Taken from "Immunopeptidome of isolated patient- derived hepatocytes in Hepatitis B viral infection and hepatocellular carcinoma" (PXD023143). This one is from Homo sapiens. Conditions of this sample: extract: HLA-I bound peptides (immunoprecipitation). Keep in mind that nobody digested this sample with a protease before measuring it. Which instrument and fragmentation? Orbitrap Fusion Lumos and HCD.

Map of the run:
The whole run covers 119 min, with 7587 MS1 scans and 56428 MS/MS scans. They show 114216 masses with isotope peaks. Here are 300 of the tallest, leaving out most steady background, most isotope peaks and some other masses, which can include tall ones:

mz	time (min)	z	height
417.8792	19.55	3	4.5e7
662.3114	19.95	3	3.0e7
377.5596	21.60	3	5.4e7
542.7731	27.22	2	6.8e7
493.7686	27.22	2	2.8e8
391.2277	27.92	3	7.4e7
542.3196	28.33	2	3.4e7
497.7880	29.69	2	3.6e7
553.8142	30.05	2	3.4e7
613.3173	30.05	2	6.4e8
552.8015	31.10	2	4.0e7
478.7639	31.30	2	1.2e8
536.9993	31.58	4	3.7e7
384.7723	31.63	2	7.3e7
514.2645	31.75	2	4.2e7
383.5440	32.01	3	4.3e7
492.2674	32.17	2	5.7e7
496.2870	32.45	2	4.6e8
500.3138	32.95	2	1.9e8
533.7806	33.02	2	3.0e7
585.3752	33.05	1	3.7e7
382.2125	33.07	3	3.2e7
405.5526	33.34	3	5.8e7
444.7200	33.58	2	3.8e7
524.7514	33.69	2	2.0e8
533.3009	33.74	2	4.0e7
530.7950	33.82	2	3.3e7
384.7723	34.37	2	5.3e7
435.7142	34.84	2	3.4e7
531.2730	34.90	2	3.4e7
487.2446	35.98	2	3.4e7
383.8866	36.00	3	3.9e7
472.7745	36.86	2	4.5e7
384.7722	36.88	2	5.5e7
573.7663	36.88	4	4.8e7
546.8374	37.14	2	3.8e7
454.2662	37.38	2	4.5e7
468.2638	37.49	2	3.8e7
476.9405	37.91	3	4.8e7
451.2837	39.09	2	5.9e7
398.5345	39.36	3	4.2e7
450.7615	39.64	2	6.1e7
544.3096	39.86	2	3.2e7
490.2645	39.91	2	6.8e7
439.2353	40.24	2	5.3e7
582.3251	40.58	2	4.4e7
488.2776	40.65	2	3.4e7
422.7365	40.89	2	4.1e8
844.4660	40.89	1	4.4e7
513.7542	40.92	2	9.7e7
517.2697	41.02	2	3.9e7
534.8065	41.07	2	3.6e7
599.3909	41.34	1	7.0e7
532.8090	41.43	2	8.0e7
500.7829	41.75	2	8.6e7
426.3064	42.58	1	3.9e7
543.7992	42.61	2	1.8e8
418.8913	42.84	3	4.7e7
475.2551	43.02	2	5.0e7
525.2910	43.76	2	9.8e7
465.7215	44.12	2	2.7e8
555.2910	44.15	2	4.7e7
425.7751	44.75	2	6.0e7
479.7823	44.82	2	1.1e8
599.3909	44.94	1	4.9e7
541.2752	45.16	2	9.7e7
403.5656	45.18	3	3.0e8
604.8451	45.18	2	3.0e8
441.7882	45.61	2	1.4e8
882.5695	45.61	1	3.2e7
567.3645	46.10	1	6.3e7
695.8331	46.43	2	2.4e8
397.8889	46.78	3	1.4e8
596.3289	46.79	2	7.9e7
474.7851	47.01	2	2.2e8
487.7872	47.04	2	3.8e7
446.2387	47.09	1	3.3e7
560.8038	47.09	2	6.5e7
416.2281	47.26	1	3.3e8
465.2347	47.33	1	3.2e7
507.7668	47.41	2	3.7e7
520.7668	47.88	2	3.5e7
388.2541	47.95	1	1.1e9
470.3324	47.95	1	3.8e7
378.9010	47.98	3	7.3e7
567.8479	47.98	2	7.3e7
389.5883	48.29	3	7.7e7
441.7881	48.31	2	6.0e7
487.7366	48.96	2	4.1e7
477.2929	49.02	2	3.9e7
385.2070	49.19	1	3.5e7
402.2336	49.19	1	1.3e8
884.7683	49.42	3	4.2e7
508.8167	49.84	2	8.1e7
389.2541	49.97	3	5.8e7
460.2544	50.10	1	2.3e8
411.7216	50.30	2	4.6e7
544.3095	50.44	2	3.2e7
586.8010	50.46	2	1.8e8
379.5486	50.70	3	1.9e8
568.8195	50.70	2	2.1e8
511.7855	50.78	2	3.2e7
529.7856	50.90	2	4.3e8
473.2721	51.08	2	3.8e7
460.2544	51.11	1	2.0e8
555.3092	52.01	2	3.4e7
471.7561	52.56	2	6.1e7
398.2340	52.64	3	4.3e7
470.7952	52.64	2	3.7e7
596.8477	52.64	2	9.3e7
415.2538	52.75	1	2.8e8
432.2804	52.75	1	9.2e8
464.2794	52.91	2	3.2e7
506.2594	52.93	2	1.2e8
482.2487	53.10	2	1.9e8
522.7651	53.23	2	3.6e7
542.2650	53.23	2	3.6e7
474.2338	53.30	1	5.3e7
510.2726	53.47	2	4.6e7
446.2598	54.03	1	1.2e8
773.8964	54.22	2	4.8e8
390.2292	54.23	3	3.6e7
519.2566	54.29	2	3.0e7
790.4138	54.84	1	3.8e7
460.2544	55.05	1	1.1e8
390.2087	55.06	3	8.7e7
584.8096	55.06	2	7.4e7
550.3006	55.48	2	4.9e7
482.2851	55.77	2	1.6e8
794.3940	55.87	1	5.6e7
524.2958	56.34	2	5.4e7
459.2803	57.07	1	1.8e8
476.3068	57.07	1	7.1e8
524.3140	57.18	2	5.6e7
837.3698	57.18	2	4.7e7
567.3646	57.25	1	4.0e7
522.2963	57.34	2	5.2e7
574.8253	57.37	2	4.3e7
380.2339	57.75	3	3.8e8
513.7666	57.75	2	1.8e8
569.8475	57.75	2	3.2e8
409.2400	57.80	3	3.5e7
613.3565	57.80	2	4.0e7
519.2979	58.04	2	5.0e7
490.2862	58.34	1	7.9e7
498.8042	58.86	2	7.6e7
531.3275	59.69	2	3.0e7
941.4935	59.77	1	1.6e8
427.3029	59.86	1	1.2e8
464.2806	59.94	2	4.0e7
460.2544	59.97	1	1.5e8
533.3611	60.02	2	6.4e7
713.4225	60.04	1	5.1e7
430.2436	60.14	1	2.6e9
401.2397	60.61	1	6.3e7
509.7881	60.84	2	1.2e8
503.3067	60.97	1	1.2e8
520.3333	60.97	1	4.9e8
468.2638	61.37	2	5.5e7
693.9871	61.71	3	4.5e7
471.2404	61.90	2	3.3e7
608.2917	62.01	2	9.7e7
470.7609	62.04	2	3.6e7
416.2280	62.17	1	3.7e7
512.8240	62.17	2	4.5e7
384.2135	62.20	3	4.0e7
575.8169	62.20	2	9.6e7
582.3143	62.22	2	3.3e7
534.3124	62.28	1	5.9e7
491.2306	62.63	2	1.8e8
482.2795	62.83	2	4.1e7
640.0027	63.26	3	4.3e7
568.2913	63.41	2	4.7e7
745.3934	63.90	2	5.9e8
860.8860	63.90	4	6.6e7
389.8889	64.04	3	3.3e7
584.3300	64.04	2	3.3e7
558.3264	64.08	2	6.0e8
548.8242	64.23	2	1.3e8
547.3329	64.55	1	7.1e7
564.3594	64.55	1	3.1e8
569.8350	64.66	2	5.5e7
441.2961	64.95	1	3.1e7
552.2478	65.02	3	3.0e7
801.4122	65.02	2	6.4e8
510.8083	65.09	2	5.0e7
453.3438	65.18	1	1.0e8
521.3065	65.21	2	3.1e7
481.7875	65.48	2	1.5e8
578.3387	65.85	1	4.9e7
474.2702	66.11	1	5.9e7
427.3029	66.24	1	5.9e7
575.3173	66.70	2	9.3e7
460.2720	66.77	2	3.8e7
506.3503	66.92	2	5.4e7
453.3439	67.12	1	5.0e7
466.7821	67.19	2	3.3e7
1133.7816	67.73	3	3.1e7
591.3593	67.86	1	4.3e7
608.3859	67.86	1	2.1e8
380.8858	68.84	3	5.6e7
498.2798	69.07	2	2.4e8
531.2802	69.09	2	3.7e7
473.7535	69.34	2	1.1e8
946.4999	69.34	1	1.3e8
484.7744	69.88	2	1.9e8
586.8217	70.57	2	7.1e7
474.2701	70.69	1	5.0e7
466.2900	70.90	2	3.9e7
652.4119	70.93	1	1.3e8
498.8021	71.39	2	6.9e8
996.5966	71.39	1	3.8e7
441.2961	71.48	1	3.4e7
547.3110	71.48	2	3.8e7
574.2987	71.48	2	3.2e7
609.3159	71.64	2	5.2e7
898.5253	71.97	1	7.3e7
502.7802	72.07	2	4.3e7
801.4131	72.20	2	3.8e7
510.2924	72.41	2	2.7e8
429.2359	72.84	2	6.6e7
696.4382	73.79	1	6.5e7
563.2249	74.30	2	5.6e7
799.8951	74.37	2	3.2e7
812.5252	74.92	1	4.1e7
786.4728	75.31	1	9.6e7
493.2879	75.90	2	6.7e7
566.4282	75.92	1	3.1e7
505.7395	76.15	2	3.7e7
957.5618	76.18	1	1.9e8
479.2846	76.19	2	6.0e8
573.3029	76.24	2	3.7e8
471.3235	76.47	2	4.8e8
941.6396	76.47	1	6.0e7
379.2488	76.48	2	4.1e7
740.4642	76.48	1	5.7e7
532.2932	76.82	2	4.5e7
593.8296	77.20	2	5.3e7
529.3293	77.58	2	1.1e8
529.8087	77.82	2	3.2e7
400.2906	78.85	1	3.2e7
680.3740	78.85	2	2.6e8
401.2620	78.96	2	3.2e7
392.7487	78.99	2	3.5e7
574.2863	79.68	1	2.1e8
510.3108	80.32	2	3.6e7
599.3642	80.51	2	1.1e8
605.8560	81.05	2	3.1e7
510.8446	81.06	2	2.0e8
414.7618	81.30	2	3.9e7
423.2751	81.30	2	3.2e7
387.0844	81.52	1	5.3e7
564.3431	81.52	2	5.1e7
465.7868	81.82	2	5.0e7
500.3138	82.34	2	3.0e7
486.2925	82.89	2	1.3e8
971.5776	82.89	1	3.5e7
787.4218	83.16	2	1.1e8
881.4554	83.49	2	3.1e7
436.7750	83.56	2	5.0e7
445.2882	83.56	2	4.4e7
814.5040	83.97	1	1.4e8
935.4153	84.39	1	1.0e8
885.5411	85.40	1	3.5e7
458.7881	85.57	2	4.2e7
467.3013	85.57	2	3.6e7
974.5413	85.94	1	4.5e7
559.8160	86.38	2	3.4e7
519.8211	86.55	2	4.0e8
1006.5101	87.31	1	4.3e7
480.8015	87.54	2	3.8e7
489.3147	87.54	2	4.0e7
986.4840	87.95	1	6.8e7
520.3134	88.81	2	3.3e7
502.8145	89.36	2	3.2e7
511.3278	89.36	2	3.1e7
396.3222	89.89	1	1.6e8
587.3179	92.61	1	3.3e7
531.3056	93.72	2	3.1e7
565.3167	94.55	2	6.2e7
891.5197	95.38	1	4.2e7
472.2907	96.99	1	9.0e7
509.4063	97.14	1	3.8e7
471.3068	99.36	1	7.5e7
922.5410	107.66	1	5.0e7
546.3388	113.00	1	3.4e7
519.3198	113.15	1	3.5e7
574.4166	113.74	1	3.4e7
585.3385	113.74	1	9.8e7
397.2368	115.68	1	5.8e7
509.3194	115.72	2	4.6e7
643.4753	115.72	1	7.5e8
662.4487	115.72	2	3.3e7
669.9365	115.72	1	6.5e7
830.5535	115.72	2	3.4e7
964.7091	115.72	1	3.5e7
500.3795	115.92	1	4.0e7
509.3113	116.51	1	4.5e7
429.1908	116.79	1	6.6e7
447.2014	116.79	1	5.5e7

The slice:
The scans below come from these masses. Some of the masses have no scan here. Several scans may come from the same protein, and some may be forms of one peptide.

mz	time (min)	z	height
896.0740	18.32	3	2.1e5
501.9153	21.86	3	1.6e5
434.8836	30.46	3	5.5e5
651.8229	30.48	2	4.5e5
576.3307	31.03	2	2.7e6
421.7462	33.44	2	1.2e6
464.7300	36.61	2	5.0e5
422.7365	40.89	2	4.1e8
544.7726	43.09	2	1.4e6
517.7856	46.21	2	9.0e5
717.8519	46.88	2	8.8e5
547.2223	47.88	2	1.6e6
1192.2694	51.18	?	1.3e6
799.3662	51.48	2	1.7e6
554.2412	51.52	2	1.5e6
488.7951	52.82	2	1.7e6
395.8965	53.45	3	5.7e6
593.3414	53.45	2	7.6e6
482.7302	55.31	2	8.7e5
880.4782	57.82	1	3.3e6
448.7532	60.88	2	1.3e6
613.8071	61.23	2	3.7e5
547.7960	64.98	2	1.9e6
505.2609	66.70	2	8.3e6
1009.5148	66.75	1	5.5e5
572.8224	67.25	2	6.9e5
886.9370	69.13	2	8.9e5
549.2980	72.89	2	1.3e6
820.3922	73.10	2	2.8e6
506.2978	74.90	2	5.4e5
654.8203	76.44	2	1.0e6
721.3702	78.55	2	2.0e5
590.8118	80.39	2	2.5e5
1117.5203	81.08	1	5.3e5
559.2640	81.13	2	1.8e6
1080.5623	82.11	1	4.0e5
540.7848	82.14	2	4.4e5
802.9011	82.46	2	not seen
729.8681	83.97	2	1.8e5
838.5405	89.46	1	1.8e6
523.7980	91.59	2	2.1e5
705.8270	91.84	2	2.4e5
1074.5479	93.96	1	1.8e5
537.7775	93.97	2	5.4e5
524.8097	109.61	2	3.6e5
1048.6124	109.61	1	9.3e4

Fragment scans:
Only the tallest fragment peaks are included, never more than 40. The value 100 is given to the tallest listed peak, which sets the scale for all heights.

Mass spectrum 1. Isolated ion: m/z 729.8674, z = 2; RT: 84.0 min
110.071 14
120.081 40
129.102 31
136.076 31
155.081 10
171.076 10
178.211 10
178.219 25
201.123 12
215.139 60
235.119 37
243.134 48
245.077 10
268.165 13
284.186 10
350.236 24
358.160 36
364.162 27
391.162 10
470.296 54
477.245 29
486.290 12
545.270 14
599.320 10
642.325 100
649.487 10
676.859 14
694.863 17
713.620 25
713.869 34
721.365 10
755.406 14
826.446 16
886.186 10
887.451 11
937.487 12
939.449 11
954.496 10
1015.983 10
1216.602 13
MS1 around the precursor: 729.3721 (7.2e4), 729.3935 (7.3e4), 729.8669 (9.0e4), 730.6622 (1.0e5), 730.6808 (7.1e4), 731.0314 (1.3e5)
Best match: LEDFQALPHELF (prob. 0.99)
Peak annotations: immonium H (110.071) | immonium F (120.081) | a2 (215.139) | internal PH (235.119) | b2 (243.134) | internal ED (245.077) | b3 (358.160) | internal PHE (364.162) | internal DFQ (391.162) | internal LPHE (477.245) | y4 (545.270) | y5 (642.325) | y6 (755.406) | y7 (826.446) | y8-17 (937.487) | y8 (954.496) | y10 (1216.602)

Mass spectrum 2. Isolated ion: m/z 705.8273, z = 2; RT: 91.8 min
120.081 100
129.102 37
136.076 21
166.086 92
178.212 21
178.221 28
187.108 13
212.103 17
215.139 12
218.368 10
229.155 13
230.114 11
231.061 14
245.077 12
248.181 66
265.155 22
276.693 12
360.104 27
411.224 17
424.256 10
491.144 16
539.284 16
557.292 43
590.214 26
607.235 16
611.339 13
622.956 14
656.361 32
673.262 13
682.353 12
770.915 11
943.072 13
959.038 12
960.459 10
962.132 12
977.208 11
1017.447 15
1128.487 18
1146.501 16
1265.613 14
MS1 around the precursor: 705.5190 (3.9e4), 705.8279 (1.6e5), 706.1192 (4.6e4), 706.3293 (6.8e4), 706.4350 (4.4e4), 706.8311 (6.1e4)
Best match: VDLTQVMDDEVF (prob. 0.90)
Peak annotations: immonium F (120.081) | y1 (166.086) | a2 (187.108) | internal TQ-18 (212.103) | internal LT (215.139) | internal TQ (230.114) | internal DD (231.061) | internal DE (245.077) | y2 (265.155) | internal DDE (360.104) | b4-18 (411.224) | internal MDDE (491.144) | b5-18 (539.284) | b5 (557.292) | b6 (656.361) | b9 (1017.447) | b10-18 (1128.487) | b10 (1146.501)

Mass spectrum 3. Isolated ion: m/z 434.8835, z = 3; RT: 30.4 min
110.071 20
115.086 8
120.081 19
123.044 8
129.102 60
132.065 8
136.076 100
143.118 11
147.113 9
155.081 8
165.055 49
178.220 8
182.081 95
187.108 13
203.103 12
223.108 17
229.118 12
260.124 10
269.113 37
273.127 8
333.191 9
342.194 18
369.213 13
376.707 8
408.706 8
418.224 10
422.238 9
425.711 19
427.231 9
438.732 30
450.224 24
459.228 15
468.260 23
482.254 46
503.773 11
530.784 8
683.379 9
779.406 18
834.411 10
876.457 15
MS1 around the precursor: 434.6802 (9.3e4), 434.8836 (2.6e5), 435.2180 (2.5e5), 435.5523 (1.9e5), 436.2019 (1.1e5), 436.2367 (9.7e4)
Best match: RIKDSM(ox)STVSY (prob. 0.90)
Peak annotations: immonium Y (136.076) | y1 (182.081) | y2 (269.113) | b7-18(2+) (408.706) | b8-18(2+) (459.228) | b6-64 (683.379) | b7 (834.411)

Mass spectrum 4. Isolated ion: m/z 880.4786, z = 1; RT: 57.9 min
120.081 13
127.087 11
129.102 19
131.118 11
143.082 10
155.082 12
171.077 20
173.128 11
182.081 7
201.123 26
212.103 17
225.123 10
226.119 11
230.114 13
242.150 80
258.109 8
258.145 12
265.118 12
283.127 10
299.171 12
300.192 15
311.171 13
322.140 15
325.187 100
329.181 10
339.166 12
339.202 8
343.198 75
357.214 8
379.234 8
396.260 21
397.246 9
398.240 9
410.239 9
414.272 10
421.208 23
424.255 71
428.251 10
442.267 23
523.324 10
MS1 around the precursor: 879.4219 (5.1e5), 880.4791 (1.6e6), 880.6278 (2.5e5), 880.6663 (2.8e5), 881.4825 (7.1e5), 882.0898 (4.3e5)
Best match: LQTVVGTY (prob. 0.99)
Peak annotations: y1 (182.081) | b2 (242.150) | internal VGT (258.145) | y2-18 (265.118) | y2 (283.127) | internal TVV (300.192) | internal QTV-18 (311.171) | y3-18 (322.140) | internal QTV (329.181) | b3 (343.198) | internal TVVG (357.214) | a4 (414.272) | y4-18 (421.208) | b4-18 (424.255) | internal QTVV (428.251) | b4 (442.267) | b5-18 (523.324)

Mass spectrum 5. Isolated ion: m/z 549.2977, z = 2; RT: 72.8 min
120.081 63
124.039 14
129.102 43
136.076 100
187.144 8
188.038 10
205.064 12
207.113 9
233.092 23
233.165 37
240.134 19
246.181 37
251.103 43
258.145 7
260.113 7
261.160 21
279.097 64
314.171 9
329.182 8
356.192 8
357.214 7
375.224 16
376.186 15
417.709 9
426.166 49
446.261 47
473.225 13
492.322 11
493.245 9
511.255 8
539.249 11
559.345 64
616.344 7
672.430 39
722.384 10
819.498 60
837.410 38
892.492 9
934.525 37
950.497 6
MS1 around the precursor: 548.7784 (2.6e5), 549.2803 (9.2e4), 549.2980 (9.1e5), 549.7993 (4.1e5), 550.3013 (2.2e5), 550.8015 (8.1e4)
Best match: YDFLIAEKV (prob. 0.99)
Peak annotations: immonium F (120.081) | immonium Y (136.076) | internal FL-28 (233.165) | internal EK-18 (240.134) | y2 (246.181) | a2 (251.103) | internal EK (258.145) | internal FL (261.160) | b2 (279.097) | internal IAE (314.171) | internal AEK (329.182) | y3-18 (357.214) | y3 (375.224) | internal DFL (376.186) | b3 (426.166) | y4 (446.261) | a4 (511.255) | b4 (539.249) | y5 (559.345) | y6 (672.430) | y7 (819.498) | y8 (934.525)

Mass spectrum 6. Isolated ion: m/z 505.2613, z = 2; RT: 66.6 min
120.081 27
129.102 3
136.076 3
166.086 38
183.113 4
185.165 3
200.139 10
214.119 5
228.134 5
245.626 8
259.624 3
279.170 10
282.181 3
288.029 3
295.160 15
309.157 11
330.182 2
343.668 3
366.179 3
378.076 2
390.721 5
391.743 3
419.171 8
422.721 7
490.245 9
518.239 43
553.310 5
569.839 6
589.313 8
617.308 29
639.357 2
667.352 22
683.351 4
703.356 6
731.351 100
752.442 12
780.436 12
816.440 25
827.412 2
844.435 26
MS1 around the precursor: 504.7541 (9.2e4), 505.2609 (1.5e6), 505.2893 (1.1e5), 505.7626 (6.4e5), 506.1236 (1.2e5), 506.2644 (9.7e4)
Best match: RDM(ox)VVNLF (prob. 0.99)
Peak annotations: immonium F (120.081) | y1 (166.086) | internal NL-28 (200.139) | internal VN (214.119) | internal NL (228.134) | b4(2+) (259.624) | y2 (279.170) | b5(2+) (309.157) | b6(2+) (366.179) | b3 (419.171) | b7(2+) (422.721) | a4 (490.245) | b4 (518.239) | b5-64 (553.310) | a5 (589.313) | b5 (617.308) | b6-64 (667.352) | a6 (703.356) | b6 (731.351) | b7-64 (780.436) | a7 (816.440) | b7-17 (827.412) | b7 (844.435)

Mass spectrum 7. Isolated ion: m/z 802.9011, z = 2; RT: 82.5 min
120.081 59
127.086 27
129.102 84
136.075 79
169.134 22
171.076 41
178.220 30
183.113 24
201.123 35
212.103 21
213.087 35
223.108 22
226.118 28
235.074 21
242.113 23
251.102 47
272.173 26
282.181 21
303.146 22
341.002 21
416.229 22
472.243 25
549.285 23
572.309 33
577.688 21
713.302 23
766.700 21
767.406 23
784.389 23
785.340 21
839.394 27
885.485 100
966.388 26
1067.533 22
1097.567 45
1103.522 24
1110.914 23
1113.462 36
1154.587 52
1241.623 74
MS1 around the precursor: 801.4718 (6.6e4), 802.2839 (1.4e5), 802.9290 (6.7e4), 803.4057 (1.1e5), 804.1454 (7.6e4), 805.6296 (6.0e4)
Best match: YSLSGPDPSTAILHF (prob. 0.99)
Peak annotations: immonium F (120.081) | immonium Y (136.075) | internal SL-18 (183.113) | internal SL (201.123) | internal PD (213.087) | a2 (223.108) | internal SGP (242.113) | b2 (251.102) | y2 (303.146) | y3 (416.229) | y10(2+) (549.285) | y8 (885.485) | y10 (1097.567) | y11 (1154.587) | y12 (1241.623)

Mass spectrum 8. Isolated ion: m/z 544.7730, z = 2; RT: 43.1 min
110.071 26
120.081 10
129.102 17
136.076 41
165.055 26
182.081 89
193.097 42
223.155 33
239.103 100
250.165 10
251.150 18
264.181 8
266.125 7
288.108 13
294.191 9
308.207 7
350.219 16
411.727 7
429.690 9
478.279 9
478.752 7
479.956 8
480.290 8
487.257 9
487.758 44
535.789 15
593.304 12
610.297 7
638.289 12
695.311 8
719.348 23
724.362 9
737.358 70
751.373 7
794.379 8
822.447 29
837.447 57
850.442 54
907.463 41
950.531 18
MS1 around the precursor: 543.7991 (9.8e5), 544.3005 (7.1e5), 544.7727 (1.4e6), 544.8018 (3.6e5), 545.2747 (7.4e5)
Best match: VLHQDSGLGY (prob. 0.99)
Peak annotations: immonium H (110.071) | immonium Y (136.076) | y1 (182.081) | internal LH-28 (223.155) | y2 (239.103) | internal LH (251.150) | internal HQ (266.125) | b3 (350.219) | y8-18(2+) (429.690) | b4 (478.279) | b5 (593.304) | b7-18 (719.348) | b7 (737.358) | a8 (822.447) | b8 (850.442) | b9 (907.463)

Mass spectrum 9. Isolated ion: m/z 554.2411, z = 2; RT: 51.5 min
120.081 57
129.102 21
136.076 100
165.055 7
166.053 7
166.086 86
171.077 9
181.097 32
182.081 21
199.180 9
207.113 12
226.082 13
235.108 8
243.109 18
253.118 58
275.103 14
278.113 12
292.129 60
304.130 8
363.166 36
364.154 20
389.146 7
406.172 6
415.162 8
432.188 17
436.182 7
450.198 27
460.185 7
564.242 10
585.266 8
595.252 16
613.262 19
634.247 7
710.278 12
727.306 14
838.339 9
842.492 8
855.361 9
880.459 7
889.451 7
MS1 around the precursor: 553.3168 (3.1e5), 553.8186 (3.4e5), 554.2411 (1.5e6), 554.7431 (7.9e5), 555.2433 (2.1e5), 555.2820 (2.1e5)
Best match: YQASYNQSF (prob. 0.99)
Peak annotations: immonium F (120.081) | immonium Y (136.076) | y1 (166.086) | y2-18 (235.108) | internal NQ (243.109) | y2 (253.118) | b2-17 (275.103) | internal YN (278.113) | b2 (292.129) | b3 (363.166) | y3-17 (364.154) | internal YNQ (406.172) | b4-18 (432.188) | internal ASYN (436.182) | b4 (450.198) | a5 (585.266) | b5-18 (595.252) | b5 (613.262) | b6-17 (710.278) | b6 (727.306) | b7-17 (838.339) | b7 (855.361)

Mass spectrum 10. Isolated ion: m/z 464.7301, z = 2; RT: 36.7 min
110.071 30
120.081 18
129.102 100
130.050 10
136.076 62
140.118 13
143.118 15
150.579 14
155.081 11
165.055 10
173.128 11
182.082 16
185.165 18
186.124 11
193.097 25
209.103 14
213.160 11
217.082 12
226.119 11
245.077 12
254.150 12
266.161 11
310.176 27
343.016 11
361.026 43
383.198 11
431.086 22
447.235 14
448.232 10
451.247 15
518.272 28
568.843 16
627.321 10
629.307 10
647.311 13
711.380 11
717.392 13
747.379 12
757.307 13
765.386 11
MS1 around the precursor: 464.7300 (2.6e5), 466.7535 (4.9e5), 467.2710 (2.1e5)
Best match: (pyro)-QGLEAHKY (prob. 0.99)
Peak annotations: immonium H (110.071) | immonium Y (136.076) | y1 (182.082) | a3 (254.150) | y2 (310.176) | y3 (447.235) | y4 (518.272) | y5-18 (629.307) | y5 (647.311) | b7 (747.379)

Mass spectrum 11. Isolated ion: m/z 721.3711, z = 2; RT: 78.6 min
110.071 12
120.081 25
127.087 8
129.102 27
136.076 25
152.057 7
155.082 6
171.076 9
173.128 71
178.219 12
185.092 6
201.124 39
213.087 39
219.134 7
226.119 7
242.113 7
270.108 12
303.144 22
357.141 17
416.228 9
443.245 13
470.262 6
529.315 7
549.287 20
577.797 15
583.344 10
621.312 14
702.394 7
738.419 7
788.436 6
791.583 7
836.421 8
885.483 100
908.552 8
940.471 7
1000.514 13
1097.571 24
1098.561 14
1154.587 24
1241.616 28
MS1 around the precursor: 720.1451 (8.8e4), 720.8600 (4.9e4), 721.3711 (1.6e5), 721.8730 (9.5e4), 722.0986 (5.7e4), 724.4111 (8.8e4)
Compared with scan 7, the neutral mass is about 163.06 Da lighter. The peaks in common include scan 7's y2, y3, y8, y10, y10(2+), y11 and y12.
Best match: SLSGPDPSTAILHF (prob. 0.99)
Peak annotations: immonium H (110.071) | immonium F (120.081) | internal GP-28 (127.087) | internal GP (155.082) | a2 (173.128) | internal PS (185.092) | b2 (201.124) | internal PD (213.087) | internal SGP (242.113) | internal GPD (270.108) | y2 (303.144) | internal SGPD (357.141) | y3 (416.228) | y8(2+) (443.245) | internal PSTAI (470.262) | y4 (529.315) | y10(2+) (549.287) | y11(2+) (577.797) | internal PSTAIL (583.344) | y12(2+) (621.312) | y7 (788.436) | y8 (885.483) | y9 (1000.514) | y10 (1097.571) | y11 (1154.587) | y12 (1241.616)

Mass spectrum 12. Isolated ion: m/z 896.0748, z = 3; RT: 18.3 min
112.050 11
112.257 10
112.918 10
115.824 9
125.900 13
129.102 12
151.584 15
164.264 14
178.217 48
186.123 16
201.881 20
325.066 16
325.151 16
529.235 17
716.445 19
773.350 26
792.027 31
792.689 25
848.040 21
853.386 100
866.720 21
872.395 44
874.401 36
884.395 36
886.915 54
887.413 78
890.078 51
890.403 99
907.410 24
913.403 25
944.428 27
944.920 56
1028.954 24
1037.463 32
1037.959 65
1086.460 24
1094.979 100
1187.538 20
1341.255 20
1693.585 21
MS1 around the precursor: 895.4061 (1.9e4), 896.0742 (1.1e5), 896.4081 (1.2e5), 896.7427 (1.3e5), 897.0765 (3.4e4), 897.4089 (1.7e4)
Best match: none found

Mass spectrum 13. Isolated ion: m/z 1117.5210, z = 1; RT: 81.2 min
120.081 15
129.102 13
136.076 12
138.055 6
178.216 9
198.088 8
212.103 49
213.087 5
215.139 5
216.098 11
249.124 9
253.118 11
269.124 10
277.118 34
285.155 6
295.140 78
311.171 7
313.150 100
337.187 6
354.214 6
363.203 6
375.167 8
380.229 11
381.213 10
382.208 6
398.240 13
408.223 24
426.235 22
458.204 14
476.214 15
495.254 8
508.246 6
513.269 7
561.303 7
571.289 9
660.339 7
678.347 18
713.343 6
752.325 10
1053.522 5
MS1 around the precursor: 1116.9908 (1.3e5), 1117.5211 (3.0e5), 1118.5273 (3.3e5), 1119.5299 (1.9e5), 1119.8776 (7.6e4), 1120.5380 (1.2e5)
Best match: FEYPNTISF (prob. 0.95)
Peak annotations: immonium F (120.081) | immonium Y (136.076) | a2 (249.124) | y2 (253.118) | b2 (277.118) | y6-18 (660.339) | y6 (678.347) | b6 (752.325)

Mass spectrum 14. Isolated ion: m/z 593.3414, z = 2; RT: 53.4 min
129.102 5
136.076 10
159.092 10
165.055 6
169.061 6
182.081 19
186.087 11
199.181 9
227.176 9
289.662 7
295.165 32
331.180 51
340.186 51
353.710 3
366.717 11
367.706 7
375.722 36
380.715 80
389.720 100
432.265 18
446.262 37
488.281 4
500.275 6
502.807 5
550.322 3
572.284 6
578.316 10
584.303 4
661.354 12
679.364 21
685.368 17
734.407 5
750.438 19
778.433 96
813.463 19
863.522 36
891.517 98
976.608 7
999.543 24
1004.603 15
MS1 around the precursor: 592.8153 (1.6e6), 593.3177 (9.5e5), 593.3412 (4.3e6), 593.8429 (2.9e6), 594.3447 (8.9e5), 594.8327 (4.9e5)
Best match: RQHGVTVILY (prob. 0.99)
Peak annotations: immonium Y (136.076) | y1 (182.081) | internal IL-28 (199.181) | internal IL (227.176) | b5(2+) (289.662) | y2 (295.165) | b6-18(2+) (331.180) | b6(2+) (340.186) | b7-18(2+) (380.715) | b7(2+) (389.720) | b8(2+) (446.262) | b9(2+) (502.807) | a5 (550.322) | b5 (578.316) | b6-18 (661.354) | b6 (679.364) | a7 (750.438) | b7 (778.433) | a8 (863.522) | b8 (891.517) | a9 (976.608) | b9 (1004.603)

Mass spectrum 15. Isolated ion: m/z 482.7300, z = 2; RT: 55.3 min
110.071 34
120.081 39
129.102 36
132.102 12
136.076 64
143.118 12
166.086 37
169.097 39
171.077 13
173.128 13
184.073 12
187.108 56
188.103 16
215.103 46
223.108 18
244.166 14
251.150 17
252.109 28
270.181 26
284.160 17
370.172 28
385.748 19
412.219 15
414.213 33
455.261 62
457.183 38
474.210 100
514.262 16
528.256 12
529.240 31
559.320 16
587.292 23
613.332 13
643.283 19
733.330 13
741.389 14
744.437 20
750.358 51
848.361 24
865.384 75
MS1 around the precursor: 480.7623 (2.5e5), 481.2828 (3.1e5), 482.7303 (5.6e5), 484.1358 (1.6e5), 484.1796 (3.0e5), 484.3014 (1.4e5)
Best match: VDYIHNGF (prob. 0.99)
Peak annotations: immonium H (110.071) | immonium F (120.081) | immonium Y (136.076) | y1 (166.086) | a2 (187.108) | b2 (215.103) | y2 (223.108) | internal IH (251.150) | internal HN (252.109) | internal YIH (414.213) | y4-17 (457.183) | y4 (474.210) | internal YIHN (528.256) | internal DYIH (529.240) | y5 (587.292) | y6-17 (733.330) | y6 (750.358) | y7-17 (848.361) | y7 (865.384)

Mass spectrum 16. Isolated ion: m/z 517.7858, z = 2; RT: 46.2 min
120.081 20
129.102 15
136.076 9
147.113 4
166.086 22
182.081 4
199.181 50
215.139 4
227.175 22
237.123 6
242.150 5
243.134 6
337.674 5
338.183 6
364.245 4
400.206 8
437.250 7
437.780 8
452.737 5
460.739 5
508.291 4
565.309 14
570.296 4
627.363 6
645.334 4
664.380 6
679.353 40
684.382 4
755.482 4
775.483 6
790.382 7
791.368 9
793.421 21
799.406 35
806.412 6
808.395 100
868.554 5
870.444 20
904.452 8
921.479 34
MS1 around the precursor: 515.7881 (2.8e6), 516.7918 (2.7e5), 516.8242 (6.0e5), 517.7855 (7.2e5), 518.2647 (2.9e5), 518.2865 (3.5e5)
Best match: ILENGAVRY (prob. 0.99)
Peak annotations: immonium Y (136.076) | y1 (182.081) | a2 (199.181) | internal LE-28 (215.139) | b2 (227.175) | internal LE (243.134) | y2 (338.183) | y3 (437.250) | y4 (508.291) | y5 (565.309) | y6 (679.353) | y7-18 (790.382) | y7-17 (791.368) | y7 (808.395) | y8-17 (904.452) | y8 (921.479)
Another precursor seems to contribute: TQRQLGDAF (2+, m/z 518.26): y1 (166.086) | y2 (237.123) | b6 (684.382) | b7 (799.406) | y7 (806.412) | b8 (870.444)

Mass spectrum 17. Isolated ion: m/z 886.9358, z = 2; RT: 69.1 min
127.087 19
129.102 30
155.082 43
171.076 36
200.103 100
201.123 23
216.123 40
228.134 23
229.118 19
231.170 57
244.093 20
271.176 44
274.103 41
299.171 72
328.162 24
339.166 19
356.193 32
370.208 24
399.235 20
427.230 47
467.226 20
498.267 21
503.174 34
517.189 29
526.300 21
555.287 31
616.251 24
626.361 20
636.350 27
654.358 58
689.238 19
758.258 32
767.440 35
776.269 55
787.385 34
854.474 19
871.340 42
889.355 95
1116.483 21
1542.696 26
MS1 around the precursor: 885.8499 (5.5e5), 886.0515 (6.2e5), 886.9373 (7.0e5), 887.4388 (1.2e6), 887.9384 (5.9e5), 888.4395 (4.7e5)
Best match: GAAVQAGVLSGDQDTGDLV (prob. 0.99)
Peak annotations: b3 (200.103) | internal AGV (228.134) | y2 (231.170) | a4 (271.176) | internal DTG (274.103) | b4 (299.171) | internal VQAG (356.193) | internal AAVQ (370.208) | a5 (399.235) | b5 (427.230) | b6 (498.267) | b7 (555.287) | a8 (626.361) | b8-18 (636.350) | b8 (654.358) | b9 (767.440) | b10 (854.474) | b17 (1542.696)

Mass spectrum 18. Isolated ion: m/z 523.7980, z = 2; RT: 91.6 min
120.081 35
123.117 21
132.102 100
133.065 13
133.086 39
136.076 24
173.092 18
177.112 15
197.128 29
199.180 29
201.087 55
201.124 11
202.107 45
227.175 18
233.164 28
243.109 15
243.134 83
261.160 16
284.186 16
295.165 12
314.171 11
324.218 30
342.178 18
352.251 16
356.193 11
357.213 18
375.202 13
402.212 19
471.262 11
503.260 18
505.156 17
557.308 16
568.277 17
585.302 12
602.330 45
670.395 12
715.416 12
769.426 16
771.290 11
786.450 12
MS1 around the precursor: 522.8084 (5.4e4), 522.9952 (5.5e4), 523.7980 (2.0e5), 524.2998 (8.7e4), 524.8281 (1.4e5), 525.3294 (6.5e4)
Best match: FLNQVLAEI (prob. 0.99)
Peak annotations: immonium F (120.081) | y1 (132.102) | internal AE-28 (173.092) | internal AE (201.087) | a2 (233.164) | internal NQ (243.109) | y2-18 (243.134) | b2 (261.160) | y3-18 (314.171) | internal NQV (342.178) | internal LNQ (356.193) | b3 (375.202) | b4 (503.260) | b5-17 (585.302) | b5 (602.330) | b6 (715.416) | b7-17 (769.426) | b7 (786.450)

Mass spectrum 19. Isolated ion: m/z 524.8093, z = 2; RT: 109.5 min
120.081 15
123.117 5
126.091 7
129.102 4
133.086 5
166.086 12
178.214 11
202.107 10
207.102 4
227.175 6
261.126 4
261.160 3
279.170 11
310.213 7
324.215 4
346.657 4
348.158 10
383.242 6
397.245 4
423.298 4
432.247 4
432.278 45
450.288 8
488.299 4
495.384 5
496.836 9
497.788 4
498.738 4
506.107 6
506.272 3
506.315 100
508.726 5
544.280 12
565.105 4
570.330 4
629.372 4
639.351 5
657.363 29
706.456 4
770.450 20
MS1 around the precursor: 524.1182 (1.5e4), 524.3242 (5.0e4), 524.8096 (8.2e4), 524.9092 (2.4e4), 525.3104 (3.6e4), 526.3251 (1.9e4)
Best match: M(ox)ISPVLILF (prob. 0.99)
Peak annotations: immonium F (120.081) | y1 (166.086) | b2 (261.126) | y2-18 (261.160) | y2 (279.170) | internal PVL (310.213) | b3 (348.158) | internal ISPV (397.245) | internal PVLI (423.298) | b5 (544.280) | a6 (629.372) | b6-18 (639.351) | b6 (657.363) | b7 (770.450)

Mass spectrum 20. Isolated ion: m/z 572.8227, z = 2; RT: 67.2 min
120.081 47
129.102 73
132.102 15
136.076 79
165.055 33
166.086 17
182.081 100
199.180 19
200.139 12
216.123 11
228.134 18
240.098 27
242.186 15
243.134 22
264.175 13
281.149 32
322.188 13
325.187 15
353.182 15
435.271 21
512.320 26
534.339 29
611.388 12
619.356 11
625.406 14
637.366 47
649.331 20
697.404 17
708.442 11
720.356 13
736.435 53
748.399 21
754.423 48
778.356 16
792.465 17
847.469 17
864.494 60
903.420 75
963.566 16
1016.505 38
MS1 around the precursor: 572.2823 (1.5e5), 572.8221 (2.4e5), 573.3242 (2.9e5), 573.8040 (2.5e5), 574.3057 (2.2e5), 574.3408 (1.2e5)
Best match: (pyro)-QQIGKVVQVY (prob. 0.99)
Peak annotations: immonium Y (136.076) | y1 (182.081) | internal VQ-28 (200.139) | internal VQ (228.134) | b2 (240.098) | y2 (281.149) | a3 (325.187) | b3 (353.182) | b6-18 (619.356) | b6 (637.366) | a7 (708.442) | b7 (736.435) | y7 (792.465) | b8-17 (847.469) | b8 (864.494) | b9 (963.566)

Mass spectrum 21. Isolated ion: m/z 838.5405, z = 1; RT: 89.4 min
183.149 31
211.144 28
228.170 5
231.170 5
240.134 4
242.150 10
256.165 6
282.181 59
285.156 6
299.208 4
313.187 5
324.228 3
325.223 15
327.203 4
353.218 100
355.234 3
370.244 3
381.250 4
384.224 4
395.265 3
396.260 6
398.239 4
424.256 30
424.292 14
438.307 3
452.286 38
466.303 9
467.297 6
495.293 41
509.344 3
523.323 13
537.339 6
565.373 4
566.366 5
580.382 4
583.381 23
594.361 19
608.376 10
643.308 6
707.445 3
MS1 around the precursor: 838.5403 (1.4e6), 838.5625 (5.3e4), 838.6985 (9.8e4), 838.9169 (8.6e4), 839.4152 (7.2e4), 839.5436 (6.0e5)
Best match: AALPLQLL (prob. 0.45) or AAIPIAAVL (prob. 0.45)
Peak annotations (best match): a3 (228.170) | b3 (256.165) | internal ALP (282.181) | internal LPL (324.228) | a4 (325.223) | b4 (353.218) | y3-18 (355.234) | internal ALPL (395.265) | a5 (438.307) | internal LPLQ (452.286) | b5 (466.303) | a6 (566.366) | y5 (583.381) | b6 (594.361) | b7 (707.445)

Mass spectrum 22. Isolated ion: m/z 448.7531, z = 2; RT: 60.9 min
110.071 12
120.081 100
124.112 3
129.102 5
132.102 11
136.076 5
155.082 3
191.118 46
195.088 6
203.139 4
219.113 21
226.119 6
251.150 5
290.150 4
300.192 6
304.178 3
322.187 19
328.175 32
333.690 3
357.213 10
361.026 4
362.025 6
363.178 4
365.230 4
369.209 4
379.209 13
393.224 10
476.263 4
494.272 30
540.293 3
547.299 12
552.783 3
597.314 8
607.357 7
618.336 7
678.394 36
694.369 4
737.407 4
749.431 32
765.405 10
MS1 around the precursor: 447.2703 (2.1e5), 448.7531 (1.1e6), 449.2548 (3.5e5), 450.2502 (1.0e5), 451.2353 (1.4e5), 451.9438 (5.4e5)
Best match: FAALHGPAL (prob. 0.99)
Peak annotations: immonium H (110.071) | immonium F (120.081) | y1 (132.102) | internal GP (155.082) | a2 (191.118) | internal HG (195.088) | y2 (203.139) | b2 (219.113) | internal GPA (226.119) | internal LH (251.150) | b3 (290.150) | y3 (300.192) | y6(2+) (304.178) | internal ALH (322.187) | y4 (357.213) | internal HGPA (363.178) | internal ALHG (379.209) | internal AALH (393.224) | y5 (494.272) | b5 (540.293) | b6 (597.314) | y6 (607.357) | y7 (678.394) | b7 (694.369) | a8 (737.407) | y8 (749.431) | b8 (765.405)

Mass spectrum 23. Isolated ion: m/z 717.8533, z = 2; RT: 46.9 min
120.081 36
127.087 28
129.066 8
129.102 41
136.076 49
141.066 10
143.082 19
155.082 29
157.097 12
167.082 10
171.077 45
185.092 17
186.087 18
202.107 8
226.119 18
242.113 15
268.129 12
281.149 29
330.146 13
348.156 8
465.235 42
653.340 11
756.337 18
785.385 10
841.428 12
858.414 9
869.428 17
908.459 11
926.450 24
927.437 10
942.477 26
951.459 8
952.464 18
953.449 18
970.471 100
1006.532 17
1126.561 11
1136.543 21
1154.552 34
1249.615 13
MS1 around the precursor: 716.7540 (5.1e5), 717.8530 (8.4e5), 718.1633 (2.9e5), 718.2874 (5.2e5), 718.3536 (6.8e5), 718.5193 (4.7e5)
Best match: ANDQGNRITPSYV (prob. 0.99)
Peak annotations: immonium Y (136.076) | internal PS-28 (157.097) | internal PS-18 (167.082) | internal PS (185.092) | b2 (186.087) | y2 (281.149) | internal PSY-18 (330.146) | internal PSY (348.156) | y4 (465.235) | b7 (756.337) | a8 (841.428) | b8 (869.428) | a9 (942.477) | b9-18 (952.464) | b9-17 (953.449) | b9 (970.471) | y9 (1006.532) | a11 (1126.561) | b11-18 (1136.543) | b11 (1154.552) | y11 (1249.615)

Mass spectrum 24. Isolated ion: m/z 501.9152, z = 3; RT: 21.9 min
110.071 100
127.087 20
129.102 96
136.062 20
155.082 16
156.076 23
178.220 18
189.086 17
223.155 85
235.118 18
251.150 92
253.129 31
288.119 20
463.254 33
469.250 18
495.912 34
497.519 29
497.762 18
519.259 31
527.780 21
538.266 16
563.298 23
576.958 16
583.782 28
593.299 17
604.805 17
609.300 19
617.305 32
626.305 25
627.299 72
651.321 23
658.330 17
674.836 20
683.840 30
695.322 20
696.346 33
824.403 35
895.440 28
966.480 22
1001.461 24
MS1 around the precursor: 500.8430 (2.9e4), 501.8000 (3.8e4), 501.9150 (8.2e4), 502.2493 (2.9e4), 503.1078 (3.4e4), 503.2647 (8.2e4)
Best match: HLSEAAAQGRETPH (prob. 0.99)
Peak annotations: immonium H (110.071) | y1 (156.076) | a2 (223.155) | y2-18 (235.118) | b2 (251.150) | y2 (253.129) | internal SEA (288.119) | prec-18(3+) (495.912) | y10(2+) (519.259) | b5 (538.266) | y11(2+) (583.782) | b6 (609.300) | b12-18(2+) (617.305) | b12(2+) (626.305) | y12(2+) (627.299) | b13(2+) (674.836) | y13(2+) (683.840) | y6 (696.346) | y7 (824.403) | y8 (895.440) | y9 (966.480)

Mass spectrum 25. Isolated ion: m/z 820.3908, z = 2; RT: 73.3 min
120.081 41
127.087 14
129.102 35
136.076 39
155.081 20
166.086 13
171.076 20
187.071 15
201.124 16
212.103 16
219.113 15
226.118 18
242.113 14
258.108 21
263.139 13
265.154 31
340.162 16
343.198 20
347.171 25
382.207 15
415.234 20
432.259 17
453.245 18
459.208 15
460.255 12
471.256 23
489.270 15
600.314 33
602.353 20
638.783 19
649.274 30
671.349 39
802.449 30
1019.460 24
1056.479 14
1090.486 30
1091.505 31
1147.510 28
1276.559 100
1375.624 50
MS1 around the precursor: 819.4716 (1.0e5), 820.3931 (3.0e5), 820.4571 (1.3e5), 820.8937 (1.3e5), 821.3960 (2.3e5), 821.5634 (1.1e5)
Best match: unknown

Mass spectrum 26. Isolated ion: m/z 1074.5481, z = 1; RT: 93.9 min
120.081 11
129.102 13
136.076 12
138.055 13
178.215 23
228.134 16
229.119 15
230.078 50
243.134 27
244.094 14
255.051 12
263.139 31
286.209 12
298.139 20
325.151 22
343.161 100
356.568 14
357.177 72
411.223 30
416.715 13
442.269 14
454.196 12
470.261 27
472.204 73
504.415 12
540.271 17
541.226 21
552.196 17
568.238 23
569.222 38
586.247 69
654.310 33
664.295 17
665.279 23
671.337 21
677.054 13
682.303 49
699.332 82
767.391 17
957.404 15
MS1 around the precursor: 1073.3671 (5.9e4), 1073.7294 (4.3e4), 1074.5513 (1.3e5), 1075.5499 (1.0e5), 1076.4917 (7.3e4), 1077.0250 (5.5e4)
Best match: NDLENIIPF (prob. 0.99)
Peak annotations: immonium F (120.081) | internal NI (228.134) | internal DL (229.119) | b2 (230.078) | internal LE (243.134) | internal EN (244.094) | y2 (263.139) | b3 (343.161) | internal LEN (357.177) | b4-18 (454.196) | internal LENI (470.261) | b4 (472.204) | b5-18 (568.238) | b5-17 (569.222) | b5 (586.247) | a6 (671.337) | b6-17 (682.303) | b6 (699.332)

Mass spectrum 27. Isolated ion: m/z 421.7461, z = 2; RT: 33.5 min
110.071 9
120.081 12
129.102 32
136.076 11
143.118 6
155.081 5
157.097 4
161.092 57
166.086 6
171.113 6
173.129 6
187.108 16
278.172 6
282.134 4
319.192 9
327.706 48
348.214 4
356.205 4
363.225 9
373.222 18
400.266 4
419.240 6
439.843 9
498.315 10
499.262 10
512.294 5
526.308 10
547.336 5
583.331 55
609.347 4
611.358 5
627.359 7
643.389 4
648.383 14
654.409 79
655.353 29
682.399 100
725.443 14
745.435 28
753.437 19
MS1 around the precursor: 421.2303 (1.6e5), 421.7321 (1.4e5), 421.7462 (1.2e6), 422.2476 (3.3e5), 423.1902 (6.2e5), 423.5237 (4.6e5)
Best match: AQRGIGVAA (prob. 0.95)
Peak annotations: y2 (161.092) | b3 (356.205) | a5 (498.315) | b5 (526.308) | b6 (583.331) | y7 (643.389) | a7 (654.409) | b7 (682.399) | a8 (725.443) | b8 (753.437)

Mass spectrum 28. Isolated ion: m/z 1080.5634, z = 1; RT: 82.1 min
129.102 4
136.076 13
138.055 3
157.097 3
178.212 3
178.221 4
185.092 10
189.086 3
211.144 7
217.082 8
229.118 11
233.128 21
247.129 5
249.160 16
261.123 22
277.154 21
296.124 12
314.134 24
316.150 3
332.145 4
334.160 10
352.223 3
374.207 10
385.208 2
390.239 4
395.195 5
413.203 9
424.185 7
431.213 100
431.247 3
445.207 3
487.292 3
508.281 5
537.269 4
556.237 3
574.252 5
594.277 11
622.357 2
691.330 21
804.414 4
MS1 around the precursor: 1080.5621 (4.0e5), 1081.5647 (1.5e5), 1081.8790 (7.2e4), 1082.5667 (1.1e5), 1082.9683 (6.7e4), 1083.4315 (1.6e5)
Best match: YLLPYPSEV (prob. 0.99)
Peak annotations: immonium Y (136.076) | internal PS-28 (157.097) | internal PS (185.092) | internal SE-28 (189.086) | internal LP (211.144) | internal SE (217.082) | y2-18 (229.118) | internal PY-28 (233.128) | y2 (247.129) | a2 (249.160) | internal PY (261.123) | b2 (277.154) | internal PSE-18 (296.124) | internal PSE (314.134) | y3-18 (316.150) | y3 (334.160) | internal LPY (374.207) | b3 (390.239) | y4-18 (413.203) | y4 (431.213) | internal PYPS (445.207) | b4 (487.292) | internal PYPSE (574.252) | y5 (594.277) | y6 (691.330) | y7 (804.414)

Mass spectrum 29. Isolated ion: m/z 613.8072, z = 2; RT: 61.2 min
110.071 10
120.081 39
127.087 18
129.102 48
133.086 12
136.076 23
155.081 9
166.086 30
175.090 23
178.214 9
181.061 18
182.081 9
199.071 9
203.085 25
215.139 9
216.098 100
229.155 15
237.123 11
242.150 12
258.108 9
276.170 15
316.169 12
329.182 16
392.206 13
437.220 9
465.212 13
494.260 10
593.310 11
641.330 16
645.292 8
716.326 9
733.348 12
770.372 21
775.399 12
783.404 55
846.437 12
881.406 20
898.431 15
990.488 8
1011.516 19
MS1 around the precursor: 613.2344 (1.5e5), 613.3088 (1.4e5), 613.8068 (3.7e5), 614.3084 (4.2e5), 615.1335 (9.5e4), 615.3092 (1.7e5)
Best match: SQIQEFKEAF (prob. 0.99)
Peak annotations: immonium F (120.081) | y1 (166.086) | b2-17 (199.071) | b2 (216.098) | y2 (237.123) | internal QI (242.150) | internal QE (258.108) | internal FK (276.170) | b3 (329.182) | y4 (494.260) | y5 (641.330) | b6-17 (716.326) | b6 (733.348) | y6 (770.372) | y7-17 (881.406) | y7 (898.431) | b8 (990.488) | y8 (1011.516)

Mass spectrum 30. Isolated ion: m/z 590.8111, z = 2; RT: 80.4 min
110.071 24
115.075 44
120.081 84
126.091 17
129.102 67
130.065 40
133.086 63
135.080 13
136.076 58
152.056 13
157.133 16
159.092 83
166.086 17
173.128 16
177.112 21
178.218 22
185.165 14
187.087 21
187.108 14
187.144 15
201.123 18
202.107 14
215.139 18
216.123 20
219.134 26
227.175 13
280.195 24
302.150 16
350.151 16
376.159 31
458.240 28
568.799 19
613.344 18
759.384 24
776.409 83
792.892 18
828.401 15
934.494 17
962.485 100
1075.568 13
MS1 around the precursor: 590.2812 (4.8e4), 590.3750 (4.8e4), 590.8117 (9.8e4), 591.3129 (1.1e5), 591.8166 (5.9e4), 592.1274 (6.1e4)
Best match: KLANWYWLS (prob. 0.90)
Peak annotations: immonium Y (136.076) | immonium W (159.092) | y2-18 (201.123) | y2 (219.134) | b5 (613.344) | b6-17 (759.384) | b6 (776.409) | a7 (934.494) | b7 (962.485) | b8 (1075.568)

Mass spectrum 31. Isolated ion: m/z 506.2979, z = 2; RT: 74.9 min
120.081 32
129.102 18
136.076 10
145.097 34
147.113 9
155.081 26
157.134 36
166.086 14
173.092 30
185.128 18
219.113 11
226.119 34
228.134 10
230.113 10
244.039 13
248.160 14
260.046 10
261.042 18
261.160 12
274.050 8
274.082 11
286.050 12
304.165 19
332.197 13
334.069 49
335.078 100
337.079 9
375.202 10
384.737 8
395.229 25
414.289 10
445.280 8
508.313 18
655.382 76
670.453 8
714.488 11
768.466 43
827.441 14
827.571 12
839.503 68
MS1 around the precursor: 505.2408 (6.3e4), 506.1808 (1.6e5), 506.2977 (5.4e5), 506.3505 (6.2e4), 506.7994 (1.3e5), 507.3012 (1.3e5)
Best match: ATAIFLFTK (prob. 0.99)
Peak annotations: immonium F (120.081) | y1-18 (129.102) | a2 (145.097) | y1 (147.113) | b2-18 (155.081) | internal AI-28 (157.134) | b2 (173.092) | internal AI (185.128) | b3-18 (226.119) | y2 (248.160) | internal IF (261.160) | internal AIF (332.197) | y6(2+) (384.737) | y3 (395.229) | internal AIFL (445.280) | y4 (508.313) | y5 (655.382) | y6 (768.466) | y7 (839.503)

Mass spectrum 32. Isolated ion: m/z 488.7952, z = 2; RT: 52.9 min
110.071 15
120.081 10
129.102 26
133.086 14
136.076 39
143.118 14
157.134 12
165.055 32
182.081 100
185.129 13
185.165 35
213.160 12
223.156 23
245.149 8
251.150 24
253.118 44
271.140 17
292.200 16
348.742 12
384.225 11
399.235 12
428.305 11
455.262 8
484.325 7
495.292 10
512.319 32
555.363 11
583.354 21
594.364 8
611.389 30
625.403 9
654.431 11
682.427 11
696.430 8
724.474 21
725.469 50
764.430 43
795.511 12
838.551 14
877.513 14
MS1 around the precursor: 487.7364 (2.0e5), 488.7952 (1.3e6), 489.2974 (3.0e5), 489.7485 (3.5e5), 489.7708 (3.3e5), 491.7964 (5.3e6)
Best match: VLKNGVLAY (prob. 0.99)
Peak annotations: immonium Y (136.076) | internal LA-28 (157.134) | y1 (182.081) | internal LA (185.129) | a2 (185.165) | b2 (213.160) | y2 (253.118) | internal NGV (271.140) | internal NGVL (384.225) | internal KNGV (399.235) | a5 (484.325) | b5-17 (495.292) | b5 (512.319) | b6-17 (594.364) | b6 (611.389) | b7 (724.474) | y7 (764.430) | b8 (795.511) | y8 (877.513)

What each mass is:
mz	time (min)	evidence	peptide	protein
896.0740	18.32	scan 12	not assigned	-
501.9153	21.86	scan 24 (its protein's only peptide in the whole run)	HLSEAAAQGRETPH	GLS2 (rests on one peptide)
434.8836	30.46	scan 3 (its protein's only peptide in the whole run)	RIKDSM(ox)STVSY	DYNLT5 (rests on one peptide)
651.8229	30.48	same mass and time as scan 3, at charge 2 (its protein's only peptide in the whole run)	RIKDSM(ox)STVSY	DYNLT5 (rests on one peptide)
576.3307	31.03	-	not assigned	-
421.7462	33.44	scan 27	AQRGIGVAA	TFIP11
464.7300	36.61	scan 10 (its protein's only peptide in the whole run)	(pyro)-QGLEAHKY	SLC25A1 (rests on one peptide)
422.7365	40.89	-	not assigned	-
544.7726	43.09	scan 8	VLHQDSGLGY	TENT5A
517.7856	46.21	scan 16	ILENGAVRY	APOH
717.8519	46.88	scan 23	ANDQGNRITPSYV	HSPA5
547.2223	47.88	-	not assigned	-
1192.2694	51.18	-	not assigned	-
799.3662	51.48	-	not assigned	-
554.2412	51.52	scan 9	YQASYNQSF	CAPRIN1
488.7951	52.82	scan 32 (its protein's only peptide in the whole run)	VLKNGVLAY	TLCD4 (rests on one peptide)
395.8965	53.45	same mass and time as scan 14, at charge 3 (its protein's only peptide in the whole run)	RQHGVTVILY	SLC27A5 (rests on one peptide)
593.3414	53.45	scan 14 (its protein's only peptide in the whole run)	RQHGVTVILY	SLC27A5 (rests on one peptide)
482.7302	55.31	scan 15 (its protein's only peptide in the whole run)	VDYIHNGF	FHIP1B (rests on one peptide)
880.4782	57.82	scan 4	LQTVVGTY	CAPRIN1
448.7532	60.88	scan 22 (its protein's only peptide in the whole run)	FAALHGPAL	TTLL12 (rests on one peptide)
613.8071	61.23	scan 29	SQIQEFKEAF	MYL12A (or a close relative)
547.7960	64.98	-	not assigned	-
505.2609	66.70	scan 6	RDM(ox)VVNLF	TFIP11
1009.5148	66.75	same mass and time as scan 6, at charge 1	RDM(ox)VVNLF	TFIP11
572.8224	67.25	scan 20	(pyro)-QQIGKVVQVY	RPL26L1 (or a close relative)
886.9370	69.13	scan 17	GAAVQAGVLSGDQDTGDLV	HSPA5
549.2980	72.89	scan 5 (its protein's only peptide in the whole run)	YDFLIAEKV	SLC12A8 (rests on one peptide)
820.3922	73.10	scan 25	not assigned	-
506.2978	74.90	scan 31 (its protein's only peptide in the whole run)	ATAIFLFTK	UGT2A3 (rests on one peptide)
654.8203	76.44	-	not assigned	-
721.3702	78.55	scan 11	SLSGPDPSTAILHF	MGST1
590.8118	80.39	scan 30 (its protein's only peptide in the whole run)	KLANWYWLS	FGL2 (rests on one peptide)
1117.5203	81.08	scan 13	FEYPNTISF	APOH
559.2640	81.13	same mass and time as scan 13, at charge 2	FEYPNTISF	APOH
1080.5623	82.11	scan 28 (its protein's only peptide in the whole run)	YLLPYPSEV	PIK3C2G (rests on one peptide)
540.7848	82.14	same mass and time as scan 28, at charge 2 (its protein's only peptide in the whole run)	YLLPYPSEV	PIK3C2G (rests on one peptide)
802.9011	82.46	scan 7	YSLSGPDPSTAILHF	MGST1
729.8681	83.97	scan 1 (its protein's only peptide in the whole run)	LEDFQALPHELF	ADCK5 (rests on one peptide)
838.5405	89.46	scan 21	AALPLQLL (only a guess)	-
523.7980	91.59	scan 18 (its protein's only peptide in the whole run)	FLNQVLAEI	EXOC4 (rests on one peptide)
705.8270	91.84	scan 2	VDLTQVMDDEVF	MGST1
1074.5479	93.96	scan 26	NDLENIIPF	MGST1
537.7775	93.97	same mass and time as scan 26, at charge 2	NDLENIIPF	MGST1
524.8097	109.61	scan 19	M(ox)ISPVLILF	APOH
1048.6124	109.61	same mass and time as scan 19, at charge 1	M(ox)ISPVLILF	APOH

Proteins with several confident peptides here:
- Scans 2, 7, 11 and 26: 4 peptides of Microsomal glutathione S-transferase 1 (MGST1, P10620). These scans cover residues 2-13, 78-86 and 93-107 of its 155 residues.
- Scans 4 and 9: 2 peptides of Caprin-1 (CAPRIN1, Q14444). These scans cover residues 541-549 and 566-573 of its 709 residues.
- Scans 6 and 27: 2 peptides of Tuftelin-interacting protein 11 (TFIP11, Q9UBB9). These scans cover residues 346-353 and 758-766 of its 837 residues.
- Scans 13, 16 and 19: 3 peptides of Beta-2-glycoprotein 1 (APOH, P02749). These scans cover residues 1-9, 89-97 and 100-108 of its 345 residues.
- Scans 17 and 23: 2 peptides of Endoplasmic reticulum chaperone BiP (HSPA5, P11021). These scans cover residues 54-66 and 397-415 of its 654 residues.